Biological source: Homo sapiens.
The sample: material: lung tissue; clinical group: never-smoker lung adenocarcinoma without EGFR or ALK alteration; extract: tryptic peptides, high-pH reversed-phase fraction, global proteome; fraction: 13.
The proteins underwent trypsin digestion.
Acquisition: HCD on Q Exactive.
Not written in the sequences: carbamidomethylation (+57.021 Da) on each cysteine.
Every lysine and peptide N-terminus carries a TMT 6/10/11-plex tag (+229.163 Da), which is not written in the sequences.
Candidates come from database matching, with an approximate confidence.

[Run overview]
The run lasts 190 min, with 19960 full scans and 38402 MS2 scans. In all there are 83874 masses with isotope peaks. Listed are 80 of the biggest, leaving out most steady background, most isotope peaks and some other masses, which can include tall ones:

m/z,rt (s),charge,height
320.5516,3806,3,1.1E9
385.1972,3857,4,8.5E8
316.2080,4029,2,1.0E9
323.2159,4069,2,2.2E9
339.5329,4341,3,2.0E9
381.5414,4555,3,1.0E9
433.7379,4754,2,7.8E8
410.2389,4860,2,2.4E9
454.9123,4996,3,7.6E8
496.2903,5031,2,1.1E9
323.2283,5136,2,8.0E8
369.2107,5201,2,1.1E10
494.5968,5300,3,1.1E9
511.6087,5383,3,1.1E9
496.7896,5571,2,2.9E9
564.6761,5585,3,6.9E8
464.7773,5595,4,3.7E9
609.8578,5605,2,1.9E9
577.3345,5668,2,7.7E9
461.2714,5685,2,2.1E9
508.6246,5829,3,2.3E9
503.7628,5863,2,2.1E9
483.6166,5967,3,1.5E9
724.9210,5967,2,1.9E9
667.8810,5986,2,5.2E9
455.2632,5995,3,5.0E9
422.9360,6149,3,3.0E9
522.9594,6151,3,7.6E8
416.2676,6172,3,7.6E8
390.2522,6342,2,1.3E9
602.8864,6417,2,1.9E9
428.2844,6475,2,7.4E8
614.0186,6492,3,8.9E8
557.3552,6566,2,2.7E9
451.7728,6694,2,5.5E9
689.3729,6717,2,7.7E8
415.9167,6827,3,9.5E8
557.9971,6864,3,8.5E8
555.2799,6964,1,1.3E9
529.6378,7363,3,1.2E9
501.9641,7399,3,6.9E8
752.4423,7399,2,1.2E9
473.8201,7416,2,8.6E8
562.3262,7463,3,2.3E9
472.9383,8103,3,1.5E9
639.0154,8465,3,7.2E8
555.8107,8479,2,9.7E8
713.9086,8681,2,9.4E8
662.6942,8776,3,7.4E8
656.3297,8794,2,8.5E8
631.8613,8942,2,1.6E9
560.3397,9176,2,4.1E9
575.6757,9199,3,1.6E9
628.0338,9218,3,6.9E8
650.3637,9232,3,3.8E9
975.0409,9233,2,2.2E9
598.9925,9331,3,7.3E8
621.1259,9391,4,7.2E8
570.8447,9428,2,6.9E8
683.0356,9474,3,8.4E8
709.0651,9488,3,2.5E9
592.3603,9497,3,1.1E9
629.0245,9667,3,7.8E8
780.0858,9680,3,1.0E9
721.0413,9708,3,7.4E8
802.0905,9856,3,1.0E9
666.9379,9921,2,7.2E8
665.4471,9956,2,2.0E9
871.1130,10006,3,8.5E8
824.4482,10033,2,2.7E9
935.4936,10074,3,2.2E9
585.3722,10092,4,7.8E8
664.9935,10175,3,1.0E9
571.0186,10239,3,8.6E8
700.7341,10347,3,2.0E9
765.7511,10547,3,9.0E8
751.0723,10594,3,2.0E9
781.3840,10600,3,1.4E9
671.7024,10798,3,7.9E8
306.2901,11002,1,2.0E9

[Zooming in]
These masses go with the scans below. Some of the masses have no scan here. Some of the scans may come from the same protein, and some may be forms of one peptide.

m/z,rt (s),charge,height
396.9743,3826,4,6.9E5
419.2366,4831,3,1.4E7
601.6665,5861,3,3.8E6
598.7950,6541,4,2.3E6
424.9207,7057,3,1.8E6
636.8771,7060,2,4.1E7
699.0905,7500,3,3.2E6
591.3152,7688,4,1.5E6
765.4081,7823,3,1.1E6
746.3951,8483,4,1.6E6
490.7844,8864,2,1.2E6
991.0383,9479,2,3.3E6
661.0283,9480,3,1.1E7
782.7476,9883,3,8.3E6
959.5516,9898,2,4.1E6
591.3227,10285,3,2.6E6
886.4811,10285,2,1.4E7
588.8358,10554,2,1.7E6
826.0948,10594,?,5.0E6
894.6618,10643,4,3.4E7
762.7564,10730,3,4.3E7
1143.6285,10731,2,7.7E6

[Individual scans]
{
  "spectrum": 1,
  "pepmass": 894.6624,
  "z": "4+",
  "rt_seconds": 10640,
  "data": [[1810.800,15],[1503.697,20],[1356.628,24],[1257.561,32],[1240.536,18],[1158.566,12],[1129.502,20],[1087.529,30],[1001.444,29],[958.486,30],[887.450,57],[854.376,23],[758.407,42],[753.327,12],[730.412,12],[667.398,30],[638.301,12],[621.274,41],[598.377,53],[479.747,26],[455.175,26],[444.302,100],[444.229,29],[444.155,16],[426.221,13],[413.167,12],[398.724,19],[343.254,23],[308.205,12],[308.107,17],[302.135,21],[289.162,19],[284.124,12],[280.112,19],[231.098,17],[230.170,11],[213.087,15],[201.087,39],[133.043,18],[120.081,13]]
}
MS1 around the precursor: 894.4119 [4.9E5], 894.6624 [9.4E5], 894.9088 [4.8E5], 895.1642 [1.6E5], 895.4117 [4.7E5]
Fragment annotation: 289.162 y2, 426.221 y3, 343.254 b1, 444.302 b2, 598.377 b4, 758.407 b5, 887.450 b6, 958.486 b7, 1087.529 b8, 1158.566 b9, 638.301 y5-CH4SO, 753.327 y6-CH4SO, 854.376 y7-CH4SO, 1001.444 y8-CH4SO, 1129.502 y9-CH4SO, 1257.561 y10-CH4SO, 1356.628 y11-CH4SO, 1503.697 y12-CH4SO, 1810.800 y14-CH4SO, 730.412 a5, 284.124 int. AET-H2O, 302.135 int. AET, 444.155 int. PGCE, 455.175 int. CFF, 120.081 imm. F, 133.043 imm. C(cam), 230.170 intact tag
Candidates, best first:
1. LTPGCEAEAETEAICFFVQQFTDM(ox)EHNR (0.90)
Source protein: Fatty acid synthase (FASN, P49327)

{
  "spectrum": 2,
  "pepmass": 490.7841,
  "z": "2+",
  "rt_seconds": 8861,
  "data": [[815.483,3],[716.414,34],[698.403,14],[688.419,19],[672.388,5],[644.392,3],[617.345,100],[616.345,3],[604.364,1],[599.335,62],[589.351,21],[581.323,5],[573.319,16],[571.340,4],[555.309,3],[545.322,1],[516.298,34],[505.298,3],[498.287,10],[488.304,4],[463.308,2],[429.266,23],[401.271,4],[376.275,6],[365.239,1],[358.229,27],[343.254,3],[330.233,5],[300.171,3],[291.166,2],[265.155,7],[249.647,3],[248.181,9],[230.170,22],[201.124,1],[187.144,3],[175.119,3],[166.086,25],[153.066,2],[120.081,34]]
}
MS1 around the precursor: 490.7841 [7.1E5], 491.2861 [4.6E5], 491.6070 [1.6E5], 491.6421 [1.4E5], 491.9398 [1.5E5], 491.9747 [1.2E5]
Fragment annotation: 166.086 y1, 265.155 y2, 358.229 b1, 429.266 b2, 516.298 b3, 617.345 b4, 716.414 b5, 815.483 b6, 498.287 b3-H2O, 599.335 b4-H2O, 698.403 b5-H2O, 330.233 a1, 401.271 a2, 488.304 a3, 589.351 a4, 688.419 a5, 201.124 int. TV, 120.081 imm. F, 230.170 intact tag
Candidates, best first:
1. QASTVVF (0.99)
Source protein: E3 UFM1-protein ligase 1 (UFL1, O94874)

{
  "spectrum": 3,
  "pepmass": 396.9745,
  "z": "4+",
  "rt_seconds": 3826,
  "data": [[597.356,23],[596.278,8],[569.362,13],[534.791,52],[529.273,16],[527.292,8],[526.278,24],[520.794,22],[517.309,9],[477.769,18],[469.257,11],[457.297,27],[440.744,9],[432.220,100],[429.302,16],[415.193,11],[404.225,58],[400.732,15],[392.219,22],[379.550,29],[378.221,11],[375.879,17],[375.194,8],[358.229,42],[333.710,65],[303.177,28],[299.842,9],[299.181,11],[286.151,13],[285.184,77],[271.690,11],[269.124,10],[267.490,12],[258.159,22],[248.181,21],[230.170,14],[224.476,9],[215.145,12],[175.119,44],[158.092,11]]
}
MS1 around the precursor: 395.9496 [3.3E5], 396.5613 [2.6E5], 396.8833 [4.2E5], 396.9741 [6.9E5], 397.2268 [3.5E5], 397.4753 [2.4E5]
Fragment annotation: 175.119 y1, 303.177 y2, 404.225 y3, 517.309 y4, 271.690 b2^2, 224.476 b3^3, 400.732 b4^2, 267.490 b4^3, 299.842 b5^3, 477.769 b6^2, 534.791 b7^2, 158.092 y1-NH3, 286.151 y2-NH3, 392.219 b4-NH3^2, 440.744 b5-NH3^2, 469.257 b6-NH3^2, 526.278 b7-NH3^2, 269.124 int. PGN, 415.193 int. REE, 230.170 intact tag
Candidates, best first:
1. RREEPGNITQR (0.99)
Source protein: Spectrin alpha chain, erythrocytic 1 (SPTA1, P02549)

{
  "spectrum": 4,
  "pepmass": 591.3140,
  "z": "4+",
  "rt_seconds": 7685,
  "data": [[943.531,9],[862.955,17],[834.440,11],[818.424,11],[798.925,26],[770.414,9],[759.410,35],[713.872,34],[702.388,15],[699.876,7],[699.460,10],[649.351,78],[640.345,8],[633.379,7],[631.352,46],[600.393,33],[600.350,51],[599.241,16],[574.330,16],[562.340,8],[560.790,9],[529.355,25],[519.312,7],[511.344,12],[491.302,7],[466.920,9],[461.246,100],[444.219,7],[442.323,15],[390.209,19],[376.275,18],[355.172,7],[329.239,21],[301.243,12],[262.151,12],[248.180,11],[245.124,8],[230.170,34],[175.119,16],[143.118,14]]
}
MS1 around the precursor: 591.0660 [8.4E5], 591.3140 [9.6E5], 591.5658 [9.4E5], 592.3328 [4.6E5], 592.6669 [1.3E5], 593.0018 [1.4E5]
Fragment annotation: 175.119 y1, 262.151 y2, 390.209 y3, 461.246 y4, 574.330 y5, 631.352 y6, 702.388 y7, 759.410 y8, 329.239 b1, 442.323 b2, 529.355 b3, 600.393 b4, 699.460 b5, 943.531 b7, 245.124 y2-NH3, 444.219 y4-NH3, 511.344 b3-H2O, 301.243 a1, 230.170 intact tag
Candidates, best first:
1. VLSAVEDRM(ox)DELGAGIAQSR (0.99)
Source protein: E3 ubiquitin-protein ligase TRIM47 (TRIM47, Q96LD4)

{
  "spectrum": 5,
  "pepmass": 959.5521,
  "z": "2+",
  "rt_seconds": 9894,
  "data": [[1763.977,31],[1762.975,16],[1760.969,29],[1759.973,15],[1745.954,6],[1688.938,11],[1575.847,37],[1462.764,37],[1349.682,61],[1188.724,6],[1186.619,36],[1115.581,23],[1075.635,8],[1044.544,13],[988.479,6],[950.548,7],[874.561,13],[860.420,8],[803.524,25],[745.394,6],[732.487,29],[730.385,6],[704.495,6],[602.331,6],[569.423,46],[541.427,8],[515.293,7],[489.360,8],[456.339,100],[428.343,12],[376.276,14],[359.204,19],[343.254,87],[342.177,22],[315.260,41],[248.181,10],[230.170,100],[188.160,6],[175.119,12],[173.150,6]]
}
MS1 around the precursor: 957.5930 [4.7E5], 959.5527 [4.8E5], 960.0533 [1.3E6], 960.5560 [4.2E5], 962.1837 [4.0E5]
Fragment annotation: 175.119 y1, 343.254 b1, 456.339 b2, 569.423 b3, 732.487 b4, 803.524 b5, 874.561 b6, 1075.635 b8, 1188.724 b9, 315.260 a1, 428.343 a2, 541.427 a3, 704.495 a4, 950.548 p-NH3^2, 230.170 intact tag
Candidates, best first:
1. LLIYAASNLESGIPAR at M+1 (0.90)

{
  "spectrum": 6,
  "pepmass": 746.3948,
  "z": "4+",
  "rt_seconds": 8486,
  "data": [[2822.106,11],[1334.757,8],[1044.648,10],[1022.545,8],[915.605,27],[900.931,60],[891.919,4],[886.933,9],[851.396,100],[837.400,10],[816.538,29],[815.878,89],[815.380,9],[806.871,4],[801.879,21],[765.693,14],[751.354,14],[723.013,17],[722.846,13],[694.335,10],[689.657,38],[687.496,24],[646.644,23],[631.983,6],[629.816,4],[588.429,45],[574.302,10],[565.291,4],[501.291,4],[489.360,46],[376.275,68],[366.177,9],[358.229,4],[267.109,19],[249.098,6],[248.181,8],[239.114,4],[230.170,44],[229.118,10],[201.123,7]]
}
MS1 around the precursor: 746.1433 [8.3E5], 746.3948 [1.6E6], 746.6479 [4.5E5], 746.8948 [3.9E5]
Fragment annotation: 376.275 y1, 489.360 y2, 588.429 y3, 687.496 y4, 816.538 y5, 915.605 y6, 1044.648 y7, 501.291 b3, 565.291 b8^2, 629.816 b9^2, 694.335 b10^2, 722.846 b11^2, 751.354 b12^2, 815.878 b13^2, 851.396 b14^2, 900.931 b15^2, 646.644 b16^3, 689.657 b17^3, 765.693 b19^3, 806.871 b13-H2O^2, 891.919 b15-H2O^2, 201.123 int. EV-CO, 229.118 int. EV, 239.114 int. HE-CO, 249.098 int. HE-H2O, 267.109 int. HE, 366.177 int. VHE, 230.170 intact tag
Candidates, best first:
1. VGDRNTEQEEGGEAVHEVEVVIK at M+1 (0.99)
Source protein: Coagulation factor X (F10, P00742)

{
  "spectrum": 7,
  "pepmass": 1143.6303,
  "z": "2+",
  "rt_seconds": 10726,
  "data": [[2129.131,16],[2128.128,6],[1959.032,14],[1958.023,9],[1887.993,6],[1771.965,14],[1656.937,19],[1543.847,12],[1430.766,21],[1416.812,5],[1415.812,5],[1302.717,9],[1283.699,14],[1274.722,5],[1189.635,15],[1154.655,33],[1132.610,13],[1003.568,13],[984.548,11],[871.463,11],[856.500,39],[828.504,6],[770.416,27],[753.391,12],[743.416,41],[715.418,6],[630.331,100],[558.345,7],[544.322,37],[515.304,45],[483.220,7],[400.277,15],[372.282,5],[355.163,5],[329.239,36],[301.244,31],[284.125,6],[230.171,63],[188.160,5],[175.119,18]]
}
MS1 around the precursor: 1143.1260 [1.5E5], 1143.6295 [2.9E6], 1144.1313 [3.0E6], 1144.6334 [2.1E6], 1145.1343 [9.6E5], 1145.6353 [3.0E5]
Fragment annotation: 175.119 y1, 544.322 y5, 770.416 y7, 871.463 y8, 984.548 y9, 1154.655 y11, 1283.699 y12, 1430.766 y13, 1543.847 y14, 1656.937 y15, 1771.965 y16, 1958.023 y18, 329.239 b1, 400.277 b2, 515.304 b3, 630.331 b4, 743.416 b5, 856.500 b6, 1003.568 b7, 1132.610 b8, 1189.635 b9, 1302.717 b10, 1415.812 b11, 753.391 y7-NH3, 301.244 a1, 372.282 a2, 715.418 a5, 828.504 a6, 1274.722 a10, 284.125 int. PEG, 355.163 int. PEGA, 483.220 int. PEGAQ, 230.171 intact tag, 1416.812 b11 13C, 1959.032 y18 13C
Candidates, best first:
1. VADDLLFEGLLTPEGAQIR (0.99)
Source protein: Spectrin alpha chain, erythrocytic 1 (SPTA1, P02549)

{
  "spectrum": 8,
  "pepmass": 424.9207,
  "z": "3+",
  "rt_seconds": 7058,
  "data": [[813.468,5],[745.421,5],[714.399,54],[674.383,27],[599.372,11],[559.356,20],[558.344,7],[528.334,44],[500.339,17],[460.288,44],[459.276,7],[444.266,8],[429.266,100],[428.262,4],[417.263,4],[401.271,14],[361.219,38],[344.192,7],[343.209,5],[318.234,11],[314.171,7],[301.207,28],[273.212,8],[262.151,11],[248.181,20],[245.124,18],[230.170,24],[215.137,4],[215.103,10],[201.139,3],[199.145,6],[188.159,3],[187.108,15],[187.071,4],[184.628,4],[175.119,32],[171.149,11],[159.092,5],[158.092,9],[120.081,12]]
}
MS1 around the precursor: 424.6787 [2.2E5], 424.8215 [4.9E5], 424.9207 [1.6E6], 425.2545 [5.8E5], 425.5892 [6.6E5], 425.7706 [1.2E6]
Fragment annotation: 175.119 y1, 262.151 y2, 361.219 y3, 460.288 y4, 559.356 y5, 674.383 y6, 745.421 y7, 301.207 b1, 429.266 b2, 528.334 b3, 599.372 b4, 714.399 b5, 813.468 b6, 158.092 y1-NH3, 245.124 y2-NH3, 343.209 y3-H2O, 344.192 y3-NH3, 273.212 a1, 401.271 a2, 500.339 a3, 171.149 int. VV-CO, 187.071 int. AD, 187.108 int. VS, 199.145 int. VV, 215.103 int. DV, 314.171 int. DVV, 230.170 intact tag
Candidates, best first:
1. AQVADVVVSR (0.99)
Source protein: Fatty acid synthase (FASN, P49327)

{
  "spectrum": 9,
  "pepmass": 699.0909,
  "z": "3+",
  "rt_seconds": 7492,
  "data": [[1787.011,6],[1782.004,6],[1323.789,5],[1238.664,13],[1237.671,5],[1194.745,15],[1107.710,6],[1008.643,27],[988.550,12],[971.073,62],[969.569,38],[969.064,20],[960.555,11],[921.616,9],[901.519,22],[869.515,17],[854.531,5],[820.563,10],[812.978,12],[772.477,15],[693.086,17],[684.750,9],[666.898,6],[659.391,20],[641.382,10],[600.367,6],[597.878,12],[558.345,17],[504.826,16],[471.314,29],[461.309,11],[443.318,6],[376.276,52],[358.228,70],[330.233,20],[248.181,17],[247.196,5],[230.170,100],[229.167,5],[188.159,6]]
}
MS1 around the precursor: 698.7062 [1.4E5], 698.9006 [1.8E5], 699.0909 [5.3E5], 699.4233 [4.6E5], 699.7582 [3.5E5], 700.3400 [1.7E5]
Fragment annotation: 376.276 y1, 820.563 y3, 921.616 y4, 461.309 y4^2, 1008.643 y5, 504.826 y5^2, 1107.710 y6, 1194.745 y7, 597.878 y7^2, 1323.789 y8, 812.978 y11^2, 869.515 y12^2, 358.228 b1, 471.314 b2, 558.345 b3, 659.391 b4, 772.477 b5, 901.519 b6, 988.550 b7, 641.382 b4-H2O, 330.233 a1, 443.318 a2, 960.555 a7, 693.086 p-H2O^3, 230.170 intact tag
Candidates, best first:
1. QISTLESVSTSKK (0.99)
Source protein: E3 UFM1-protein ligase 1 (UFL1, O94874)

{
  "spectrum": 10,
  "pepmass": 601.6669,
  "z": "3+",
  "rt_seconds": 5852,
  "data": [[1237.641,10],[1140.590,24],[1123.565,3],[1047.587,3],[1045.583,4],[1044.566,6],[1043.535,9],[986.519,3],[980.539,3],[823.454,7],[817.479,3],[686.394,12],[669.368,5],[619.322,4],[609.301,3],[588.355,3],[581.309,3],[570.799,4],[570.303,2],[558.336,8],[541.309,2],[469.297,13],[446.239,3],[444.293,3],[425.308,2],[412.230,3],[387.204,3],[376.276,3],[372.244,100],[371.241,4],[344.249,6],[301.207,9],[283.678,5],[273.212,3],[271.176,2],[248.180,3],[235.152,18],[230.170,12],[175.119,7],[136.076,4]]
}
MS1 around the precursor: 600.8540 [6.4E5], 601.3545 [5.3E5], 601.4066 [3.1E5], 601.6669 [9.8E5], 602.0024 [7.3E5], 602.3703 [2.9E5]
Fragment annotation: 175.119 y1, 444.293 y4, 558.336 y5, 686.394 y6, 823.454 y7, 412.230 y7^2, 986.519 y8, 1043.535 y9, 1140.590 y10, 570.799 y10^2, 1237.641 y11, 619.322 y11^2, 301.207 b1, 372.244 b2, 469.297 b3, 817.479 b7, 980.539 b8, 271.176 y2-NH3, 541.309 y5-NH3, 669.368 y6-NH3, 1123.565 y10-NH3, 273.212 a1, 344.249 a2, 446.239 int. PPPPG, 609.301 int. PPPPGY, 136.076 imm. Y, 230.170 intact tag
Candidates, best first:
1. AAPPPPGYHQNGVIR (0.99)
Source protein: Unconventional myosin-Ie (MYO1E, Q12965)

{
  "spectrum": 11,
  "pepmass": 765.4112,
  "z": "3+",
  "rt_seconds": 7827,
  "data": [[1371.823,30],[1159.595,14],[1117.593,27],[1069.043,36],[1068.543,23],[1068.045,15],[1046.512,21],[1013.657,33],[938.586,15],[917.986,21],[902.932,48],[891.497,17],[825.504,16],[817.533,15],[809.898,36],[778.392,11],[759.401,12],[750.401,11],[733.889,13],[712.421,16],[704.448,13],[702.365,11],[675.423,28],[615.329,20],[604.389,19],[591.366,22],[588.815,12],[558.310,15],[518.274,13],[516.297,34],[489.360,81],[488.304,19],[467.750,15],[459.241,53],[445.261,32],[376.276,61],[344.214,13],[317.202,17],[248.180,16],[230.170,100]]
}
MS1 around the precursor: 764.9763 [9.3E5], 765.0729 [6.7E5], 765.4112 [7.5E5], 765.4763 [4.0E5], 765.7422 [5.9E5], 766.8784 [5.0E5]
Fragment annotation: 376.276 y1, 489.360 y2, 604.389 y3, 675.423 y4, 891.497 y6, 1117.593 y8, 917.986 y14^2, 344.214 b1, 459.241 b2, 558.310 b3, 615.329 b4, 778.392 b5, 467.750 b6^2, 588.815 b8^2, 809.898 b12^2, 902.932 b14^2, 1046.512 b7-NH3, 1159.595 b8-NH3, 750.401 a5, 759.401 p-NH3^3, 230.170 intact tag
Candidates, best first:
1. NDVGYRELPETDADLK at M+1 (0.99)
Source protein: Histone PARylation factor 1 (HPF1, Q9NWY4)

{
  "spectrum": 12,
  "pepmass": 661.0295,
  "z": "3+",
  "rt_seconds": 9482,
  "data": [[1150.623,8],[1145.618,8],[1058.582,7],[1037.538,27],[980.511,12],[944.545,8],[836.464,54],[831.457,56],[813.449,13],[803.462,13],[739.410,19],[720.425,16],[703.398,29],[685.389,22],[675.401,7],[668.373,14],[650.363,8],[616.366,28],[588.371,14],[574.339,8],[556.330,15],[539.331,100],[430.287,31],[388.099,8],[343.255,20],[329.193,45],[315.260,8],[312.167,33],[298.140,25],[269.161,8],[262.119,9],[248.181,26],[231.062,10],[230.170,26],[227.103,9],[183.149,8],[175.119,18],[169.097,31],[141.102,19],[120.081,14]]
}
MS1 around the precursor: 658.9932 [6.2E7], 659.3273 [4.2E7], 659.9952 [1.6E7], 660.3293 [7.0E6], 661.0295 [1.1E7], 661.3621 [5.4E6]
Fragment annotation: 175.119 y1, 329.193 y3, 539.331 y5, 668.373 y6, 739.410 y7, 836.464 y8, 980.511 y10, 1037.538 y11, 1150.623 y12, 343.255 b1, 430.287 b2, 616.366 b3, 703.398 b4, 831.457 b5, 944.545 b6, 1058.582 b8, 1145.618 b9, 312.167 y3-NH3, 650.363 y6-H2O, 685.389 b4-H2O, 813.449 b5-H2O, 315.260 a1, 588.371 a3, 675.401 a4, 803.462 a5, 141.102 int. PA-CO, 169.097 int. PA, 227.103 int. EP, 298.140 int. PAE, 230.170 intact tag
Candidates, best first:
1. LSWSQLGGSPAEPIPGR (0.99)
Source protein: Basal cell adhesion molecule (BCAM, P50895)

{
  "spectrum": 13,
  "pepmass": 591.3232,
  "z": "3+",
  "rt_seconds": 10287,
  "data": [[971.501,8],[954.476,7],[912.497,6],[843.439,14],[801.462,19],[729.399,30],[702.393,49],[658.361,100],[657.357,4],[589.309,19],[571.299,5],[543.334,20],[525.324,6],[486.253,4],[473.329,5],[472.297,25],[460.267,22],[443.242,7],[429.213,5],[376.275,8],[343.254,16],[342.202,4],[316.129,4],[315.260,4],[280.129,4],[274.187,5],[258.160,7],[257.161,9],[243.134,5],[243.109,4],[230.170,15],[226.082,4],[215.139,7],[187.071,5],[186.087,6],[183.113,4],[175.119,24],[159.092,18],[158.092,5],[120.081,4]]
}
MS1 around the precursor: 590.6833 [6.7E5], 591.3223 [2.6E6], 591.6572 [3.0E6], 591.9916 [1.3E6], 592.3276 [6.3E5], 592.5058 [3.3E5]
Fragment annotation: 175.119 y1, 274.187 y2, 460.267 y3, 589.309 y4, 702.393 y5, 801.462 y6, 343.254 b1, 472.297 b2, 543.334 b3, 658.361 b4, 729.399 b5, 843.439 b6, 971.501 b7, 158.092 y1-NH3, 257.161 y2-NH3, 443.242 y3-NH3, 571.299 y4-H2O, 912.497 y7-NH3, 525.324 b3-H2O, 954.476 b7-NH3, 315.260 a1, 186.087 int. AN, 187.071 int. AD, 215.139 int. LE-CO, 243.109 int. NQ, 243.134 int. LE, 316.129 int. EW, 342.202 int. VLE, 429.213 int. LEW, 159.092 imm. W, 230.170 intact tag
Candidates, best first:
1. LEADANQVLEWVR (0.99)
Source protein: Carbohydrate sulfotransferase 14 (CHST14, Q8NCH0)

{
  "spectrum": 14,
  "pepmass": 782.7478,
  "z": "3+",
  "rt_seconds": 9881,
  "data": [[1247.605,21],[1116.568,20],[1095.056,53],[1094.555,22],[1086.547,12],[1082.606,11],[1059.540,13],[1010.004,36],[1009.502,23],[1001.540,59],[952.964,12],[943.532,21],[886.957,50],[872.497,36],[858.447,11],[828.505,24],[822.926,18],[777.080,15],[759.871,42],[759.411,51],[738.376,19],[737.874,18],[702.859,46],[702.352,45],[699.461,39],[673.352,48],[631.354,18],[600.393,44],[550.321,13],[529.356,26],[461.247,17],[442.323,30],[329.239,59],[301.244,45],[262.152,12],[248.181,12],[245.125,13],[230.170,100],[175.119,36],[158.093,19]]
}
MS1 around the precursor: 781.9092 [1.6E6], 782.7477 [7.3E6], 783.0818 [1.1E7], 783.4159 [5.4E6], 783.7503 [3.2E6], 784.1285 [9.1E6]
Against scan 4, the neutral mass is about 16.01 Da lighter. Recurring here: scan 4's b4, b5, b7, y1, y2, y4, y6 and y8.
Fragment annotation: 175.119 y1, 262.152 y2, 461.247 y4, 631.354 y6, 759.411 y8, 872.497 y9, 1001.540 y10, 1116.568 y11, 1247.605 y12, 702.352 y13^2, 759.871 y14^2, 952.964 y18^2, 1009.502 y19^2, 329.239 b1, 442.323 b2, 529.356 b3, 600.393 b4, 699.461 b5, 828.505 b6, 943.532 b7, 550.321 b8^2, 673.352 b10^2, 737.874 b11^2, 822.926 b13^2, 858.447 b14^2, 886.957 b15^2, 158.093 y1-NH3, 245.125 y2-NH3, 1082.606 b8-NH3, 301.244 a1, 777.080 p-NH3^3, 230.170 intact tag, 702.859 y13^2 13C, 738.376 b11^2 13C, 1010.004 y19^2 13C
Candidates, best first:
1. VLSAVEDRMDELGAGIAQSR (0.99)
Source protein: E3 ubiquitin-protein ligase TRIM47 (TRIM47, Q96LD4)

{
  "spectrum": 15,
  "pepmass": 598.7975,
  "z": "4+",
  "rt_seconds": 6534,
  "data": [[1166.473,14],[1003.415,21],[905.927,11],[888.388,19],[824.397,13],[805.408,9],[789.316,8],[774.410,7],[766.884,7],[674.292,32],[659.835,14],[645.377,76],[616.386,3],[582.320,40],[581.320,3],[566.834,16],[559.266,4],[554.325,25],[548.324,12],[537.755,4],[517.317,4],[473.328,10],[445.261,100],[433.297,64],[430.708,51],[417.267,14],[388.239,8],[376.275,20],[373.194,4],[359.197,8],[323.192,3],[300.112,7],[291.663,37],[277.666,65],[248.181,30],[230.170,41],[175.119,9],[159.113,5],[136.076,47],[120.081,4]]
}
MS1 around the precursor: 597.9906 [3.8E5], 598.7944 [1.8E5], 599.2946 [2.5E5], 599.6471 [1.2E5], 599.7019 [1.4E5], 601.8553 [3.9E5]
Fragment annotation: 376.275 y1, 433.297 y2, 548.324 y3, 645.377 y4, 323.192 y4^2, 659.835 y9^2, 766.884 y11^2, 824.397 y12^2, 905.927 y13^2, 388.239 b2, 445.261 b3, 582.320 b4, 291.663 b4^2, 373.194 b5^2, 430.708 b6^2, 537.755 b8^2, 417.267 a3, 554.325 a4, 559.266 int. CRLE, 136.076 imm. Y, 230.170 intact tag
Candidates, best first:
1. TGGHYDVDCRLEDPDGK (0.99)
Source protein: Transmembrane emp24 domain-containing protein 7 (TMED7, Q9Y3B3) (or a close relative)

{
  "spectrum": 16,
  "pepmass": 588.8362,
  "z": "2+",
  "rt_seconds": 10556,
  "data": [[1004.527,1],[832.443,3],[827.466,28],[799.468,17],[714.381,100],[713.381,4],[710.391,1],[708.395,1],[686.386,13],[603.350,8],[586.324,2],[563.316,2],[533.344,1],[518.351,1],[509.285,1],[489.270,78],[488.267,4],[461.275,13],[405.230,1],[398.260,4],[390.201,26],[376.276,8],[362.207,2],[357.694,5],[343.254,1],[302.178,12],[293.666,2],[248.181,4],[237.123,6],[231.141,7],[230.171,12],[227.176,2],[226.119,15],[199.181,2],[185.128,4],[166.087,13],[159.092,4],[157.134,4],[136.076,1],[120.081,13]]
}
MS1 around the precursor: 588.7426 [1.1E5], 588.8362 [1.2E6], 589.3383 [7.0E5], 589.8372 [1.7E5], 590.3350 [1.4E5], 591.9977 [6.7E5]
Fragment annotation: 166.087 y1, 237.123 y2, 390.201 b1, 489.270 b2, 586.324 b3, 714.381 b4, 827.466 b5, 362.207 a1, 461.275 a2, 686.386 a4, 799.468 a5, 157.134 int. IA-CO, 185.128 int. IA, 199.181 int. II-CO, 226.119 int. PQ, 227.176 int. II, 120.081 imm. F, 230.171 intact tag
Candidates, best first:
1. CVPQIIAF (0.99)
Source protein: E3 UFM1-protein ligase 1 (UFL1, O94874)

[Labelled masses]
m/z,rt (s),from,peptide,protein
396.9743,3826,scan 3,RREEPGNITQR,SPTA1
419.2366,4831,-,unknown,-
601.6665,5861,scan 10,AAPPPPGYHQNGVIR,MYO1E
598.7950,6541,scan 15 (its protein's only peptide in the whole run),TGGHYDVDCRLEDPDGK,TMED7 (or a close relative) (rests on one peptide)
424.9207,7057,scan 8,AQVADVVVSR,FASN
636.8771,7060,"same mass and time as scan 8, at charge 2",AQVADVVVSR,FASN
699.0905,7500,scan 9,QISTLESVSTSKK,UFL1
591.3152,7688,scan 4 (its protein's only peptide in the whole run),VLSAVEDRM(ox)DELGAGIAQSR,TRIM47 (rests on one peptide)
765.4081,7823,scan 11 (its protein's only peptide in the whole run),NDVGYRELPETDADLK at M+1,HPF1 (rests on one peptide)
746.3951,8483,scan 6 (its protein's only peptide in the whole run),VGDRNTEQEEGGEAVHEVEVVIK at M+1,F10 (rests on one peptide)
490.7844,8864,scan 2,QASTVVF,UFL1
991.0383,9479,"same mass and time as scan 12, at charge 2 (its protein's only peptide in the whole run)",LSWSQLGGSPAEPIPGR,BCAM (rests on one peptide)
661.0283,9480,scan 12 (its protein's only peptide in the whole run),LSWSQLGGSPAEPIPGR,BCAM (rests on one peptide)
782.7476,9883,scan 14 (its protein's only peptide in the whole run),VLSAVEDRMDELGAGIAQSR,TRIM47 (rests on one peptide)
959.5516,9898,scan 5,LLIYAASNLESGIPAR at M+1,-
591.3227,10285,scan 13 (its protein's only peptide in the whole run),LEADANQVLEWVR,CHST14 (rests on one peptide)
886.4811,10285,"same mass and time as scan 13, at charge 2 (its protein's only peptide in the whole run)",LEADANQVLEWVR,CHST14 (rests on one peptide)
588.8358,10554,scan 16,CVPQIIAF,UFL1
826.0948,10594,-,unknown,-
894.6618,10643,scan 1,LTPGCEAEAETEAICFFVQQFTDM(ox)EHNR,FASN
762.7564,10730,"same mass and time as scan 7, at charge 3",VADDLLFEGLLTPEGAQIR,SPTA1
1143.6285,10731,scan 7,VADDLLFEGLLTPEGAQIR,SPTA1

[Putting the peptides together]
- Scans 1 and 8: 2 peptides of Fatty acid synthase (FASN, P49327). These scans cover residues 1073-1082 and 2355-2382 of its 2511 residues.
- Scans 2, 9 and 16: 3 peptides of E3 UFM1-protein ligase 1 (UFL1, O94874). These scans cover residues 352-358, 403-415 and 708-715 of its 794 residues.
- Scans 3 and 7: 2 peptides of Spectrin alpha chain, erythrocytic 1 (SPTA1, P02549). These scans cover residues 1046-1056 and 1140-1158 of its 2419 residues.